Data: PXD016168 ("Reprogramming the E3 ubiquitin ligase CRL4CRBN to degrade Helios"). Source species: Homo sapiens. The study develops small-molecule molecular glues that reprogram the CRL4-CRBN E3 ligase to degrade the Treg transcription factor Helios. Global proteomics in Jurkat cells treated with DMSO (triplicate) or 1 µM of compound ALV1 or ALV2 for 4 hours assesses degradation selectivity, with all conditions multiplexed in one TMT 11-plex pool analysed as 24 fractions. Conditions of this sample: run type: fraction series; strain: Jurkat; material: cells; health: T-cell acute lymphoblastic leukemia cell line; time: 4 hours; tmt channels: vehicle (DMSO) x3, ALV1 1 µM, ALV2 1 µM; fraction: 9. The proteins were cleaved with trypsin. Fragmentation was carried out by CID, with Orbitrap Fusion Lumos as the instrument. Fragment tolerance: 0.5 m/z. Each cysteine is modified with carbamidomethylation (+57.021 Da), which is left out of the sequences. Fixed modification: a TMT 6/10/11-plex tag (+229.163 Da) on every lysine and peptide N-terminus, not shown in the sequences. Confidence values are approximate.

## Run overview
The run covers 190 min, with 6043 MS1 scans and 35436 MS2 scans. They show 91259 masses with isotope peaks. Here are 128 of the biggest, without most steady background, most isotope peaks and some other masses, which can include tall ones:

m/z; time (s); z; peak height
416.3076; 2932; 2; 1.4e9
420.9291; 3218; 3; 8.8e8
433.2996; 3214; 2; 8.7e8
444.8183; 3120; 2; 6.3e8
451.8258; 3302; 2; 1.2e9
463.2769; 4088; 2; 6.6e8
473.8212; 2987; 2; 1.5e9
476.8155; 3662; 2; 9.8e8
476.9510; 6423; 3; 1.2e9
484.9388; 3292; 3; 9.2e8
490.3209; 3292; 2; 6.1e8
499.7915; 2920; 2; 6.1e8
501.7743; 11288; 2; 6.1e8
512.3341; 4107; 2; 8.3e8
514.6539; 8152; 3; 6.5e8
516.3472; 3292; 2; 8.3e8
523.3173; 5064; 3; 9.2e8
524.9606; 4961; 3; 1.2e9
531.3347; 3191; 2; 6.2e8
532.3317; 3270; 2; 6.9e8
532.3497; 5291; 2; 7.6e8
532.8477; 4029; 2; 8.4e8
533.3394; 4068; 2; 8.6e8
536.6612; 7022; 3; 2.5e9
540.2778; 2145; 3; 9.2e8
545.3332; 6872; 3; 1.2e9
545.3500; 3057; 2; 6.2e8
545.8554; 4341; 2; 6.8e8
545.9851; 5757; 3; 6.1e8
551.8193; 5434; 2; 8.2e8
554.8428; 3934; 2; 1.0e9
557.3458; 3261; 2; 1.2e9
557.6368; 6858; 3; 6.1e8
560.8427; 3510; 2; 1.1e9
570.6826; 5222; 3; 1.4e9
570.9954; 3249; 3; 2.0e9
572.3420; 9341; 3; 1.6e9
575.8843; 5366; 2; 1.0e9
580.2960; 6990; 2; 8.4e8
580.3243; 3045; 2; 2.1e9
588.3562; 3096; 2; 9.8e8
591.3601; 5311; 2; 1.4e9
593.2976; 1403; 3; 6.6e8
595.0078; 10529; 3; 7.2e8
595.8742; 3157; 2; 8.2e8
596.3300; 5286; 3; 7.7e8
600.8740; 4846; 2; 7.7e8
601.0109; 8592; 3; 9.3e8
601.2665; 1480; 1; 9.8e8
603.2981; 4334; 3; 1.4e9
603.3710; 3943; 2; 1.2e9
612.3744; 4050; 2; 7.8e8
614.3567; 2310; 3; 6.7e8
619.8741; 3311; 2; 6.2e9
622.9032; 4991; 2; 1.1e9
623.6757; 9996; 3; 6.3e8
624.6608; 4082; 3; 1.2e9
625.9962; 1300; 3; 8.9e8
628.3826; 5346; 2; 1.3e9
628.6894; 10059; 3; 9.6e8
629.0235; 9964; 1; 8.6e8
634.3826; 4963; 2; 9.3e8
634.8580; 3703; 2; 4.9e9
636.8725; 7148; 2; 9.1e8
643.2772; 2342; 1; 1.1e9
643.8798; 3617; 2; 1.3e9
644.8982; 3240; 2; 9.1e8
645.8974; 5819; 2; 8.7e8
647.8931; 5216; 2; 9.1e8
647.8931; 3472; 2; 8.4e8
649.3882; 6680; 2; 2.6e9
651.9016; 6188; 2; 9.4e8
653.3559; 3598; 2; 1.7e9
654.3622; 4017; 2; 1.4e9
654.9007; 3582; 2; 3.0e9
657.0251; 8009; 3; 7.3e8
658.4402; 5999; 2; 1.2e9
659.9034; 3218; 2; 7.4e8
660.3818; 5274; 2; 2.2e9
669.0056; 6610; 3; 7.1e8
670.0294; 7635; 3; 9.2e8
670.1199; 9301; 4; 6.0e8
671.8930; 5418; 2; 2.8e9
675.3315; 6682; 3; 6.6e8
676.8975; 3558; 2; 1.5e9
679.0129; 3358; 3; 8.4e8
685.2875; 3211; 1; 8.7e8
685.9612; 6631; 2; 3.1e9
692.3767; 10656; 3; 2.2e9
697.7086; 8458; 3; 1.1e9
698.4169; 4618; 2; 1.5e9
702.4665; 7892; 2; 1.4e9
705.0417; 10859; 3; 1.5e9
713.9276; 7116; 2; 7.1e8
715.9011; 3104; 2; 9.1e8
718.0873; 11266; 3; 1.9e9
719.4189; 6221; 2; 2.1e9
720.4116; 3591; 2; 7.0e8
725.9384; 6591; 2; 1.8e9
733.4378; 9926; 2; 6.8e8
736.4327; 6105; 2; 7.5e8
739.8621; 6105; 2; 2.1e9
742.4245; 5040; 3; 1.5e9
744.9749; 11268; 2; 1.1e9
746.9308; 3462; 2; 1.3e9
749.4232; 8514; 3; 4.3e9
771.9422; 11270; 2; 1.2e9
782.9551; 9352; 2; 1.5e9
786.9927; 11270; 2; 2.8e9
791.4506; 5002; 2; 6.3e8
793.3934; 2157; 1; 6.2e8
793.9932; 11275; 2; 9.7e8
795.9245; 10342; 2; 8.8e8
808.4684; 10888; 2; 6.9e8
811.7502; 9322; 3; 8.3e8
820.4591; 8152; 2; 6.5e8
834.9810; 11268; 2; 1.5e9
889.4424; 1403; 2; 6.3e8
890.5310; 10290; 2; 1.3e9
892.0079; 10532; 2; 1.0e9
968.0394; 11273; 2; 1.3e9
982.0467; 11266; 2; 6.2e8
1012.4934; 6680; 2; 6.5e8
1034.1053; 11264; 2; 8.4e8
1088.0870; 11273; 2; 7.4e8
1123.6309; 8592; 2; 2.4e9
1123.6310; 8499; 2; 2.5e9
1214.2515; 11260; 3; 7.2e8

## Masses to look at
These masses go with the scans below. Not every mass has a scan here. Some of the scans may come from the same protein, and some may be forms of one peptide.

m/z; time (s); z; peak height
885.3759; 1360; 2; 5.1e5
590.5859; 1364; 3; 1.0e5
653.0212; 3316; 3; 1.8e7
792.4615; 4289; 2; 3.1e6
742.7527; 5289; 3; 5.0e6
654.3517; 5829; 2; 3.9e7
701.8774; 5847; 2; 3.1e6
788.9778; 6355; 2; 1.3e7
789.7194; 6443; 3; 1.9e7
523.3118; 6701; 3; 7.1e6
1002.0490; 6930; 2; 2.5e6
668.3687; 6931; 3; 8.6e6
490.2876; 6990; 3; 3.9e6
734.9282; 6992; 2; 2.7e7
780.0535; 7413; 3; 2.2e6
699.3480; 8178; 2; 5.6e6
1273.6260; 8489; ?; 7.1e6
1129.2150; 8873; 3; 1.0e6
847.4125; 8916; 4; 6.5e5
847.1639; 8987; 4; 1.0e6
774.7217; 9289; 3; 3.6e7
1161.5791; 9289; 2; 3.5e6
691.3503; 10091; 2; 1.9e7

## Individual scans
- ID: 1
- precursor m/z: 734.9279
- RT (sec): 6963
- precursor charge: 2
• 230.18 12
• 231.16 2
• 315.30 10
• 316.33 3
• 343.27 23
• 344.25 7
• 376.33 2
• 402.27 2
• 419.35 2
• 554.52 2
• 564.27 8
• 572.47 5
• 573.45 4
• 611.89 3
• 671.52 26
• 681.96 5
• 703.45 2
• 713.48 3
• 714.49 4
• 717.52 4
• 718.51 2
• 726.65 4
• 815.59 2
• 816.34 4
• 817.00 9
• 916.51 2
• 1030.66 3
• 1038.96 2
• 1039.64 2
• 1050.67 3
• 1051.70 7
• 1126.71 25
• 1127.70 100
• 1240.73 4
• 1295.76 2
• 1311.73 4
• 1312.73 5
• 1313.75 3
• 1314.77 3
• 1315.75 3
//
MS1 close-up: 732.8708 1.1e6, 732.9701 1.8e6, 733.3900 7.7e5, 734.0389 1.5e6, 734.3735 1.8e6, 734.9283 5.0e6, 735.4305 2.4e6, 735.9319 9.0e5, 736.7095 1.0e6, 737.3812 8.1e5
Best match: LPGGPTGLQPFR
Estimated confidence: 0.90
Fragment matches: 315.30 [a1]; 343.27 [b1]; 402.27 [y3-NH3]; 419.35 [y3]; 554.52 [b4]; 564.27 [y11^2+]; 717.52 [y6]; 718.51 [y6 iso1]; 1050.67 [b9]; 1126.71 [y11]

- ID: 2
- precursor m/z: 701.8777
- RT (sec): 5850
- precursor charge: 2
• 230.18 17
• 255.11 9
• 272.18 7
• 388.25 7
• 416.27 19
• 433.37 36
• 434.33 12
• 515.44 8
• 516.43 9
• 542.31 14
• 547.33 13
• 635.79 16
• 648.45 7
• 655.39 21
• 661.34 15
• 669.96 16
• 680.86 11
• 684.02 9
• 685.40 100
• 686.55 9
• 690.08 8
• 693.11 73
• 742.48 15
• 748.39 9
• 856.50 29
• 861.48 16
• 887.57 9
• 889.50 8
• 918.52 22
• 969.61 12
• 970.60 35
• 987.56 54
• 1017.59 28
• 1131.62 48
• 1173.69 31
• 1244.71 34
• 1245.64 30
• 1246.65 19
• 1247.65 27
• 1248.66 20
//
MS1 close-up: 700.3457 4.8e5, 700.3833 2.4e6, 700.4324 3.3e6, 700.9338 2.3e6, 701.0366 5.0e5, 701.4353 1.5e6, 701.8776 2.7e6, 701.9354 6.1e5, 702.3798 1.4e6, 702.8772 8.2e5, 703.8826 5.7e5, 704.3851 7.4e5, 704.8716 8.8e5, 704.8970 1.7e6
Best match: WMNSLGVNPR
Estimated confidence: 0.99
Fragment matches: 255.11 [y2-NH3]; 272.18 [y2]; 388.25 [a1]; 416.27 [b1]; 542.31 [y5]; 547.33 [b2]; 655.39 [y6]; 661.34 [b3]; 693.11 [parent-H2O^2+]; 742.48 [y7]; 748.39 [b4]; 856.50 [y8]; 861.48 [b5]; 918.52 [b6]; 969.61 [y9-H2O]; 987.56 [y9]; 1017.59 [b7]; 1131.62 [b8]

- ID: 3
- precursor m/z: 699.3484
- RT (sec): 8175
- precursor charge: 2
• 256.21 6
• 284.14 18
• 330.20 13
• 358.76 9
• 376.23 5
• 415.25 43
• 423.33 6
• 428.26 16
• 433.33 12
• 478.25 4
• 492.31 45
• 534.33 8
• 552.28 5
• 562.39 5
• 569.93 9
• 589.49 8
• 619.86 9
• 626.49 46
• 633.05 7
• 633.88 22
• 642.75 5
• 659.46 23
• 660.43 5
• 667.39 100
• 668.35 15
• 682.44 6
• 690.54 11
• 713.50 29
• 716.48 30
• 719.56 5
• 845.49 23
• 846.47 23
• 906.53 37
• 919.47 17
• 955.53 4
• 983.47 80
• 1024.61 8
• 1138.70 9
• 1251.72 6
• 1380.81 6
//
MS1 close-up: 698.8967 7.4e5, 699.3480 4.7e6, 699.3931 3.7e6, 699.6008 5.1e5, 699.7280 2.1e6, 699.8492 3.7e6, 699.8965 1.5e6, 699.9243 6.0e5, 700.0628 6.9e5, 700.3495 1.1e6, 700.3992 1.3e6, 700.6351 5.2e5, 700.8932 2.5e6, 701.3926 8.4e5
Best match: M(ox)DPAWHPWL
Estimated confidence: 0.99
Fragment matches: 415.25 [y3]; 492.31 [b2]; 534.33 [y4-H2O]; 552.28 [y4]; 589.49 [b3]; 633.88 [b8^2+]; 660.43 [b4]; 690.54 [parent-H2O^2+]; 846.47 [b5]; 906.53 [y7]; 955.53 [a6]; 983.47 [b6]

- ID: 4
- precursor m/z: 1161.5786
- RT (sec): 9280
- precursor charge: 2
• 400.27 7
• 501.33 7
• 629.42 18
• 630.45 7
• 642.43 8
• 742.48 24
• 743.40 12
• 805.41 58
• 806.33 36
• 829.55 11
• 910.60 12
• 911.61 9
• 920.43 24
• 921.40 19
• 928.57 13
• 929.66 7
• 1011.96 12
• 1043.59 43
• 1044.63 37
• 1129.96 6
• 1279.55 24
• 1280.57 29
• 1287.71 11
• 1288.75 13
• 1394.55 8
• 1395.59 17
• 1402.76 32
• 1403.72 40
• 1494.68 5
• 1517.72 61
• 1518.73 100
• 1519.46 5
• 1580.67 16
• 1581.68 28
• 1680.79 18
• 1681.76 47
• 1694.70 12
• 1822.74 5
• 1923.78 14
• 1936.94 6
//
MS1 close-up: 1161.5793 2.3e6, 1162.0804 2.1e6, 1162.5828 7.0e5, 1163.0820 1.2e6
Best match: AVTQISVDLMDDYPASDPR
Estimated confidence: 0.99
Fragment matches: 400.27 [b2]; 501.33 [b3]; 629.42 [b4]; 630.45 [b4 iso1]; 642.43 [y6]; 742.48 [b5]; 743.40 [b5 iso1]; 805.41 [y7]; 806.33 [y7 iso1]; 829.55 [b6]; 910.60 [b7-H2O]; 920.43 [y8]; 928.57 [b7]; 929.66 [b7 iso1]; 1011.96 [y18^2+]; 1043.59 [b8]; 1279.55 [y11]; 1287.71 [b10]; 1394.55 [y12]; 1402.76 [b11]; 1517.72 [b12]; 1580.67 [y14]; 1680.79 [b13]

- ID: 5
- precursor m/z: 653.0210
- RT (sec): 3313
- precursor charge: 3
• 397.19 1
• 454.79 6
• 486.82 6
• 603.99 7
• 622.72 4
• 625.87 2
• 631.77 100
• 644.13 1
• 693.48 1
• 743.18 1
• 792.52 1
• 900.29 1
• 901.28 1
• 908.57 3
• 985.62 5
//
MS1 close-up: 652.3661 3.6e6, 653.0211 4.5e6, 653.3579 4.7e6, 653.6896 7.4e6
Best match: M(ox)AGVRPDNVAEVVAGAR
Estimated confidence: 0.90
Fragment matches: 486.82 [b7^2+]; 985.62 [y10]

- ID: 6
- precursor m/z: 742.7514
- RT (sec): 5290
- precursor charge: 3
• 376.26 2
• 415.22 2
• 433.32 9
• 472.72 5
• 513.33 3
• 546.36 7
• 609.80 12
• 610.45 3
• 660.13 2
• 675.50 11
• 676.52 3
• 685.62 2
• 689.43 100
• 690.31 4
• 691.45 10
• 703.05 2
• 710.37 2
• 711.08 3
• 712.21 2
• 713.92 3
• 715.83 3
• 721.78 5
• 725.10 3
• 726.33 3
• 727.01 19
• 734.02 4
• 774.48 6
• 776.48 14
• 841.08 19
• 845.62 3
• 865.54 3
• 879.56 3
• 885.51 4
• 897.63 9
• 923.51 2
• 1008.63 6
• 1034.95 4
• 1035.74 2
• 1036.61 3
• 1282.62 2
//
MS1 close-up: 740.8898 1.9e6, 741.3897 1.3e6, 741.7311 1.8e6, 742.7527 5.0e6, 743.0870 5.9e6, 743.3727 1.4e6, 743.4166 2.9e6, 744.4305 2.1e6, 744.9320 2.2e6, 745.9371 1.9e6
Best match: KLENCN(deam)YAVELGK
Estimated confidence: 0.90
Could also be: KIEN(deam)CNYAVELGK 0.05
Fragment matches for the leading candidate: 376.26 [y1]; 433.32 [y2]; 546.36 [y3]; 609.80 [b6^2+]; 675.50 [y4]; 676.52 [y4 iso1]; 691.45 [b7^2+]; 727.01 [b8^2+]; 774.48 [y5]; 776.48 [b9^2+]; 841.08 [b10^2+]; 845.62 [y6]; 897.63 [b11^2+]; 1008.63 [y7]

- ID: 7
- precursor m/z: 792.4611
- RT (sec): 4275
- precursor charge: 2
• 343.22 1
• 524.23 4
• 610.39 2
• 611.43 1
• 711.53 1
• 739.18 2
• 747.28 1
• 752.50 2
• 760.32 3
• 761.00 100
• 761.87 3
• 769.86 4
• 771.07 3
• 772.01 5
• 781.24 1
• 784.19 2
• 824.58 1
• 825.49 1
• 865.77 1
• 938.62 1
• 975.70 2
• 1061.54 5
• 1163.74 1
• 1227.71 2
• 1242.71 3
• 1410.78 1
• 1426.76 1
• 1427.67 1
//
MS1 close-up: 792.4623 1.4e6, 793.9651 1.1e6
Best match: QAM(ox)AILTPAVPAR
Estimated confidence: 0.90
Fragment matches: 343.22 [y3]; 760.32 [b5]

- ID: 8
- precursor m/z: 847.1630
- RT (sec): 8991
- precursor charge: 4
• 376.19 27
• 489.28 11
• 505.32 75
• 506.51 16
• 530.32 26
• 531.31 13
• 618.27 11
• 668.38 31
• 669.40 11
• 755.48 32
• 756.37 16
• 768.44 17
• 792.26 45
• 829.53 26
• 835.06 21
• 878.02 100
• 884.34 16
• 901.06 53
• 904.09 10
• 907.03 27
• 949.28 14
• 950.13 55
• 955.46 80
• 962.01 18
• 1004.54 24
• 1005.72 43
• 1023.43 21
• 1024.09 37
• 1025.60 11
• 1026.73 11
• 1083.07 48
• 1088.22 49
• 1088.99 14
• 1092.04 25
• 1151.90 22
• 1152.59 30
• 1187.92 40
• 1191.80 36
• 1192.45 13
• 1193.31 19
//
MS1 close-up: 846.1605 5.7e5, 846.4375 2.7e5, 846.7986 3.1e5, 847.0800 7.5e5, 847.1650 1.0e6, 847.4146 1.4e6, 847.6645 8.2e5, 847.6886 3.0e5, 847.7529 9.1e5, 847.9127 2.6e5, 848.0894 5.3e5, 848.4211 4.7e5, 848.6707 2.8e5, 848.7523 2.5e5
Best match: YSETATAIAYEQHGFFEQAQESYEK
Estimated confidence: 0.90
Fragment matches: 376.19 [y1]; 505.32 [y2]; 506.51 [y2 iso1]; 668.38 [y3]; 669.40 [y3 iso1]; 755.48 [y4]; 756.37 [y4 iso1]; 884.34 [y5]; 950.13 [b15^2+]; 1023.43 [b16^2+]; 1088.22 [b17^2+]; 1187.92 [b19^2+]

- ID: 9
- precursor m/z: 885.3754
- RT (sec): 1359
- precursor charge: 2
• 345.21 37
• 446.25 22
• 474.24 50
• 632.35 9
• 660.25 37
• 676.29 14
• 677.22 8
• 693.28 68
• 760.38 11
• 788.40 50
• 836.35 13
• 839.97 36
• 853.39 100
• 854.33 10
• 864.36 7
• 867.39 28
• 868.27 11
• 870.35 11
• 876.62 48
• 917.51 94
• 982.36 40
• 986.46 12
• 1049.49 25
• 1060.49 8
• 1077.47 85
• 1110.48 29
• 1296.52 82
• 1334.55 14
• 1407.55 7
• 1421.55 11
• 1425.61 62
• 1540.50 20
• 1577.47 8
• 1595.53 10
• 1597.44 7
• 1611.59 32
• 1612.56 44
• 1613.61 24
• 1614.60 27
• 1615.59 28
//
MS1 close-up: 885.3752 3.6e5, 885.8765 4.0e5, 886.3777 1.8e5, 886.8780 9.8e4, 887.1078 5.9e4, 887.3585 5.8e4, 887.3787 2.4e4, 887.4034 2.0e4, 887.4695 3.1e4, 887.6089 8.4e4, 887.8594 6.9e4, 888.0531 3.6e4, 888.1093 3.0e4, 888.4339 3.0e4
Best match: DEWQECPCSSSR
Estimated confidence: 0.99
Fragment matches: 345.21 [b1]; 446.25 [a2]; 474.24 [b2]; 632.35 [a3]; 660.25 [b3]; 676.29 [y6-NH3]; 677.22 [y6-NH3 iso1]; 693.28 [y6]; 760.38 [a4]; 788.40 [b4]; 836.35 [y7-NH3]; 853.39 [y7]; 854.33 [y7 iso1]; 876.62 [parent-H2O^2+]; 917.51 [b5]; 982.36 [y8]; 1049.49 [a6]; 1060.49 [b6-NH3]; 1077.47 [b6]; 1110.48 [y9]; 1296.52 [y10]; 1334.55 [b8]; 1407.55 [y11-H2O]; 1421.55 [b9]; 1425.61 [y11]; 1577.47 [b11-H2O]; 1595.53 [b11]

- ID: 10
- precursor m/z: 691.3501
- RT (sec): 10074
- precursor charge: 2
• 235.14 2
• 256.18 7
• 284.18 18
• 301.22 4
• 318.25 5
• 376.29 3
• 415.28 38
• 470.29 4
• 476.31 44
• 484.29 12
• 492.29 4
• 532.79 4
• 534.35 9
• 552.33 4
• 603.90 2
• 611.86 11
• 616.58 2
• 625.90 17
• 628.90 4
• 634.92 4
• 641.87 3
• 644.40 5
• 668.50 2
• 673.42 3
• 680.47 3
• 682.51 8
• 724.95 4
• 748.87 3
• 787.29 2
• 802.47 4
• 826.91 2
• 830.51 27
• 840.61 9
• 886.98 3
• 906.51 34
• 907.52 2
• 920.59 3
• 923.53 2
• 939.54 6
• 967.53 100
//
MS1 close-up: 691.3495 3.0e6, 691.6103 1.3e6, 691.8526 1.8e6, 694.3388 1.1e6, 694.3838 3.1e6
Against scan 3, the neutral mass is about 16.00 Da lighter. Recurring here: that scan's y3, y4 and y7. Shifted by that mass, divided by the ion's charge: scan 3's b2 to 476.31, b4 to 644.40, b5 to 830.51, b6 to 967.53, b8^2+ to 625.90.
Best match: MDPAWHPWL
Estimated confidence: 0.99
Fragment matches: 301.22 [y2-NH3]; 318.25 [y2]; 415.28 [y3]; 476.31 [b2]; 484.29 [b6^2+]; 534.35 [y4-H2O]; 552.33 [y4]; 625.90 [b8^2+]; 644.40 [b4]; 682.51 [parent-H2O^2+]; 802.47 [a5]; 830.51 [b5]; 906.51 [y7]; 907.52 [y7 iso1]; 939.54 [a6]; 967.53 [b6]

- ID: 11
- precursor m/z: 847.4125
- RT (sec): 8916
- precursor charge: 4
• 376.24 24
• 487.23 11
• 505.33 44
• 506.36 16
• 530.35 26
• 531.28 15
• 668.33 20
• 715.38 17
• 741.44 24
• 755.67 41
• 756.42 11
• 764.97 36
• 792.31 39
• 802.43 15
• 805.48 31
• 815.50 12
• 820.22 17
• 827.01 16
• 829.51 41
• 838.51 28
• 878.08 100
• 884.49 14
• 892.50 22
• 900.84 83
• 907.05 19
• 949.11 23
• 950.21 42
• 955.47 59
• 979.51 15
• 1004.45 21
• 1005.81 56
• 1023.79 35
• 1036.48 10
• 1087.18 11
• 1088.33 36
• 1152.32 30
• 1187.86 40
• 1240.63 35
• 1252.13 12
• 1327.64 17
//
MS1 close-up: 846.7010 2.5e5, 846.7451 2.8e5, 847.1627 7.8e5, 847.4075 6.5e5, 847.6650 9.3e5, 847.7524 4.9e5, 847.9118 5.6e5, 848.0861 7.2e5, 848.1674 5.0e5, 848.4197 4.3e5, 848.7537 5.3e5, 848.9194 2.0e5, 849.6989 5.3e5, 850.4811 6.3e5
Best match: YSETATAIAYEQHGFFEQAQESYEK with an M+1 precursor
Estimated confidence: 0.70
Could also be: YSETATAIAYEQ(deam)HGFFEQAQESYEK 0.15; YSETATAIAYEQHGFFEQ(deam)AQESYEK 0.05
A deamidated peptide is hard to tell from a heavier isotope of the unmodified one.
Fragment matches for the leading candidate: 376.24 [y1]; 487.23 [y2-H2O]; 505.33 [y2]; 506.36 [y2 iso1]; 668.33 [y3]; 715.38 [b11^2+]; 755.67 [y4]; 884.49 [y5]; 950.21 [b15^2+]; 1023.79 [b16^2+]; 1088.33 [b17^2+]; 1152.32 [b18^2+]; 1187.86 [b19^2+]

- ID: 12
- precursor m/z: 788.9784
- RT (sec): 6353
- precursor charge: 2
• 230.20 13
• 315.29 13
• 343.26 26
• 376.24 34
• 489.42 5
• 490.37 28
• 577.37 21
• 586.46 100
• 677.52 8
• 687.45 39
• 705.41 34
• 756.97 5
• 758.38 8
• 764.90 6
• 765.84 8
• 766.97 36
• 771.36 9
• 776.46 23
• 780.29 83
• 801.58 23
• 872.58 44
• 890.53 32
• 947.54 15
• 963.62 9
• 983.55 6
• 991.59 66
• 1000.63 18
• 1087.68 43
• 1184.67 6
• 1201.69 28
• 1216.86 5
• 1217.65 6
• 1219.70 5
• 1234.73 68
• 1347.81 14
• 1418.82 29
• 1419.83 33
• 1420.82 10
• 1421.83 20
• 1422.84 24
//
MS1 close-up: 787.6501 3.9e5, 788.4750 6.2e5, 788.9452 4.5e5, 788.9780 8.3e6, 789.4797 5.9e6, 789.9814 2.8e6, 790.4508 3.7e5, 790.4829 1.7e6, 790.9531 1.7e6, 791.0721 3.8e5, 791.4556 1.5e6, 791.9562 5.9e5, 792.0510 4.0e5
Best match: IFSQANTPLK
Estimated confidence: 0.99
Fragment matches: 315.29 [a1]; 343.26 [b1]; 376.24 [y1]; 489.42 [y2]; 490.37 [b2]; 577.37 [b3]; 586.46 [y3]; 677.52 [a4]; 687.45 [y4]; 705.41 [b4]; 758.38 [b5-H2O]; 776.46 [b5]; 780.29 [parent-H2O^2+]; 801.58 [y5]; 872.58 [y6]; 890.53 [b6]; 963.62 [a7]; 983.55 [y7-NH3]; 991.59 [b7]; 1000.63 [y7]; 1087.68 [y8]; 1184.67 [b9-NH3]; 1201.69 [b9]; 1216.86 [y9-H2O]; 1217.65 [y9-NH3]; 1234.73 [y9]

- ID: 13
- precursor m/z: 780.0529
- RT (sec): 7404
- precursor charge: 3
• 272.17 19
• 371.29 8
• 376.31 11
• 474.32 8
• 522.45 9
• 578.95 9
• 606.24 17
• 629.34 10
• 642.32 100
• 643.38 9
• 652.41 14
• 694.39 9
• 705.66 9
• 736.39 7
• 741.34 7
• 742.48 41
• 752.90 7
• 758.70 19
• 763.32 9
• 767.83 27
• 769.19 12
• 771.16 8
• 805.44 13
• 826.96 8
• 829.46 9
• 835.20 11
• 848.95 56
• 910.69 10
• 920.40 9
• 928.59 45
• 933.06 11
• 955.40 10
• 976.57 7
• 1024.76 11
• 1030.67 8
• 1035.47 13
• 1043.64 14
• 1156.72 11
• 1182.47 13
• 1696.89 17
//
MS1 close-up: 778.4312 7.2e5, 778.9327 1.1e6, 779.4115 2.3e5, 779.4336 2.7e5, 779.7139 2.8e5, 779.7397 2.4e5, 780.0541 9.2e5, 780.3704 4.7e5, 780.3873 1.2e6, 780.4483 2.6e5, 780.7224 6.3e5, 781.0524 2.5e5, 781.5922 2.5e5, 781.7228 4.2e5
Compared with scan 4, this peptide measures about 15.99 Da heavier. Shared peaks include scan 4's b4, b5, b6, b7, b8, y6, y7 and y8. Moved by the same mass: scan 4's b13 to 1696.89.
Best match: AVTQISVDLM(ox)DDYPASDPR
Estimated confidence: 0.99
Fragment matches: 272.17 [y2]; 474.32 [y4]; 522.45 [b8^2+]; 578.95 [b9^2+]; 629.34 [b4]; 642.32 [y6]; 643.38 [y6 iso1]; 652.41 [b10^2+]; 705.66 [y12^2+]; 742.48 [b5]; 767.83 [b12^2+]; 805.44 [y7]; 829.46 [b6]; 848.95 [b13^2+]; 920.40 [y8]; 928.59 [b7]; 933.06 [b15^2+]; 976.57 [b16^2+]; 1035.47 [y9]; 1043.64 [b8]; 1156.72 [b9]; 1182.47 [y10]; 1696.89 [b13]

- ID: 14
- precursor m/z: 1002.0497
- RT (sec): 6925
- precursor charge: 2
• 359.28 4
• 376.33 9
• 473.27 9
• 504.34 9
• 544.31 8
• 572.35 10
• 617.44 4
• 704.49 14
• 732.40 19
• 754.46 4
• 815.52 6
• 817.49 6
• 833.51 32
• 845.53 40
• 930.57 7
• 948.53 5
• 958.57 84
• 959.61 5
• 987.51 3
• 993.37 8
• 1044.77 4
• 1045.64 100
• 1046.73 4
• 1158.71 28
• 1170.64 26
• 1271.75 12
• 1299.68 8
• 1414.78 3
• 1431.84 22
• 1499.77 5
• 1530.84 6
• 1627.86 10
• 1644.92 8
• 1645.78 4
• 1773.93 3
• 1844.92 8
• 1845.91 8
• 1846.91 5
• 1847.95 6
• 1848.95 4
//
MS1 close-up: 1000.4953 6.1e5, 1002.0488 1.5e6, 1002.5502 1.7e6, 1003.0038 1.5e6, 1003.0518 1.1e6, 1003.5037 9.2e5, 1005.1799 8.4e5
Best match: ENVCLLPDESIQK
Estimated confidence: 0.99
Fragment matches: 376.33 [y1]; 473.27 [b2]; 504.34 [y2]; 544.31 [a3]; 572.35 [b3]; 617.44 [y3]; 704.49 [y4]; 732.40 [b4]; 815.52 [y5-H2O]; 817.49 [a5]; 833.51 [y5]; 845.53 [b5]; 948.53 [y6]; 958.57 [b6]; 959.61 [b6 iso1]; 1045.64 [y7]; 1046.73 [y7 iso1]; 1158.71 [y8]; 1170.64 [b8]; 1271.75 [y9]; 1299.68 [b9]; 1414.78 [y10-NH3]; 1431.84 [y10]; 1499.77 [b11]; 1530.84 [y11]; 1627.86 [b12]; 1644.92 [y12]; 1645.78 [y12 iso1]

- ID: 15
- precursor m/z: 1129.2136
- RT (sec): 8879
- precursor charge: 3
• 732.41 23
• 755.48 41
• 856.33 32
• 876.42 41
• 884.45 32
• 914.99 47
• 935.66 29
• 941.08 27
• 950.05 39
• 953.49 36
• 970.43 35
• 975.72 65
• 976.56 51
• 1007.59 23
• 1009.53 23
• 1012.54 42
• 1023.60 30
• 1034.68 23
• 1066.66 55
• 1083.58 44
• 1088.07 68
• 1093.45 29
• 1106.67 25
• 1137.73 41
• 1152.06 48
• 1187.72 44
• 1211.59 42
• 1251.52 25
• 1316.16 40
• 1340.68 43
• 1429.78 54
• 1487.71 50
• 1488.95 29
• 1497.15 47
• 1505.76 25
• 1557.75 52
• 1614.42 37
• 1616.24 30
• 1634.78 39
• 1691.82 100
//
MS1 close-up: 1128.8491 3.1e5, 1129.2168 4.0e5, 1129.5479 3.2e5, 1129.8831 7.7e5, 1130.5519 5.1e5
The same neutral mass as scan 8, at another charge, but 2 min earlier. Shared peaks include scan 8's b15^2+, b16^2+, b17^2+, b19^2+, y4 and y5.
Best match: YSETATAIAYEQHGFFEQAQESYEK
Estimated confidence: 0.99
Fragment matches: 755.48 [y4]; 876.42 [b14^2+]; 884.45 [y5]; 914.99 [y13^2+]; 941.08 [b15-H2O^2+]; 950.05 [b15^2+]; 953.49 [b7]; 1012.54 [y6]; 1023.60 [b16^2+]; 1034.68 [y15-H2O^2+]; 1066.66 [b8]; 1083.58 [y7]; 1088.07 [b17^2+]; 1137.73 [b9]; 1152.06 [b18^2+]; 1187.72 [b19^2+]; 1211.59 [y8]; 1251.52 [b20^2+]; 1316.16 [b21^2+]; 1340.68 [y9]; 1429.78 [b11]; 1487.71 [y10]; 1497.15 [y24^2+]; 1505.76 [b24^2+]; 1557.75 [b12]; 1634.78 [y11]; 1691.82 [y12]

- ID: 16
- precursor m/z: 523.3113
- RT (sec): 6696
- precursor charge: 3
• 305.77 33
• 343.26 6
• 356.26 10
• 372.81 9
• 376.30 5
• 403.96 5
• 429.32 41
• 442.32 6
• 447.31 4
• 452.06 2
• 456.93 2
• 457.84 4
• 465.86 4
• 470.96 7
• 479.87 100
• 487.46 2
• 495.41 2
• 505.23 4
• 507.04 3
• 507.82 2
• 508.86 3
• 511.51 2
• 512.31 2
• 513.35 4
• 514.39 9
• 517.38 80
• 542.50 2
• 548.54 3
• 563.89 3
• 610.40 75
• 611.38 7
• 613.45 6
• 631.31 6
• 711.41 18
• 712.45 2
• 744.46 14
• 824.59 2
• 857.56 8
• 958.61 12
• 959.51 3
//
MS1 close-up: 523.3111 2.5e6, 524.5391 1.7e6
Best match: QAMAILTPAVPAR
Estimated confidence: 0.99
Fragment matches: 305.77 [y6^2+]; 343.26 [y3]; 356.26 [y7^2+]; 372.81 [b5^2+]; 429.32 [b2 or b6^2+]; 442.32 [y4]; 470.96 [b7-H2O^2+]; 479.87 [b7^2+]; 495.41 [y5-H2O]; 513.35 [y5]; 517.38 [parent-H2O^3+]; 563.89 [b9^2+]; 610.40 [y6]; 611.38 [y6 iso1]; 631.31 [b4]; 711.41 [y7]; 712.45 [y7 iso1]; 744.46 [b5]; 824.59 [y8]; 857.56 [b6]; 958.61 [b7]; 959.51 [b7 iso1]

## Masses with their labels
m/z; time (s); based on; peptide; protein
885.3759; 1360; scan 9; DEWQECPCSSSR; KBTBD11
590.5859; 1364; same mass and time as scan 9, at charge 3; DEWQECPCSSSR; KBTBD11
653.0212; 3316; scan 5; M(ox)AGVRPDNVAEVVAGAR; KBTBD11
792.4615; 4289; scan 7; QAM(ox)AILTPAVPAR; TRRAP
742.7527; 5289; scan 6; KLENCN(deam)YAVELGK (site uncertain); LCP1 (or a close relative)
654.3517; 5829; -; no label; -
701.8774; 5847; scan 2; WMNSLGVNPR; LCP1
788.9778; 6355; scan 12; IFSQANTPLK; ACSL6
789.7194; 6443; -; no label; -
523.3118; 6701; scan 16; QAMAILTPAVPAR; TRRAP
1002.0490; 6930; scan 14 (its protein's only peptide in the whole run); ENVCLLPDESIQK; SCAPER (rests on one peptide)
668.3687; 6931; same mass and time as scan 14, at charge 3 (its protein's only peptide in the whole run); ENVCLLPDESIQK; SCAPER (rests on one peptide)
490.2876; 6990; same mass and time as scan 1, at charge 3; LPGGPTGLQPFR; KBTBD11
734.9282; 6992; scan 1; LPGGPTGLQPFR; KBTBD11
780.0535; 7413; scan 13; AVTQISVDLM(ox)DDYPASDPR; NUP133
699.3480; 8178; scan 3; M(ox)DPAWHPWL; TRRAP
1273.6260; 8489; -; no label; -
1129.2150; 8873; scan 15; YSETATAIAYEQHGFFEQAQESYEK; TRRAP
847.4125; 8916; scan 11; YSETATAIAYEQHGFFEQAQESYEK with an M+1 precursor (uncertain); TRRAP
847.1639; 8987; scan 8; YSETATAIAYEQHGFFEQAQESYEK; TRRAP
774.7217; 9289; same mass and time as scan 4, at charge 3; AVTQISVDLMDDYPASDPR; NUP133
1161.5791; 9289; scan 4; AVTQISVDLMDDYPASDPR; NUP133
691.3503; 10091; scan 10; MDPAWHPWL; TRRAP

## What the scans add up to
- Scans 1, 5 and 9: 3 peptides of Kelch repeat and BTB domain-containing protein 11 (KBTBD11, O94819). These scans cover residues 196-212, 478-489 and 543-554 of its 623 residues.
- Scans 2 and 6: 2 peptides of Plastin-2 (LCP1, P13796). These scans cover residues 403-412 and 456-468 of its 627 residues. 1 of the peptides could also come from a close relative.
- Scans 3, 7, 8, 10, 11, 15 and 16: 3 peptides of Transformation/transcription domain-associated protein (TRRAP, Q9Y4A5). These scans cover residues 1922-1934, 2771-2795 and 3851-3859 of its 3859 residues.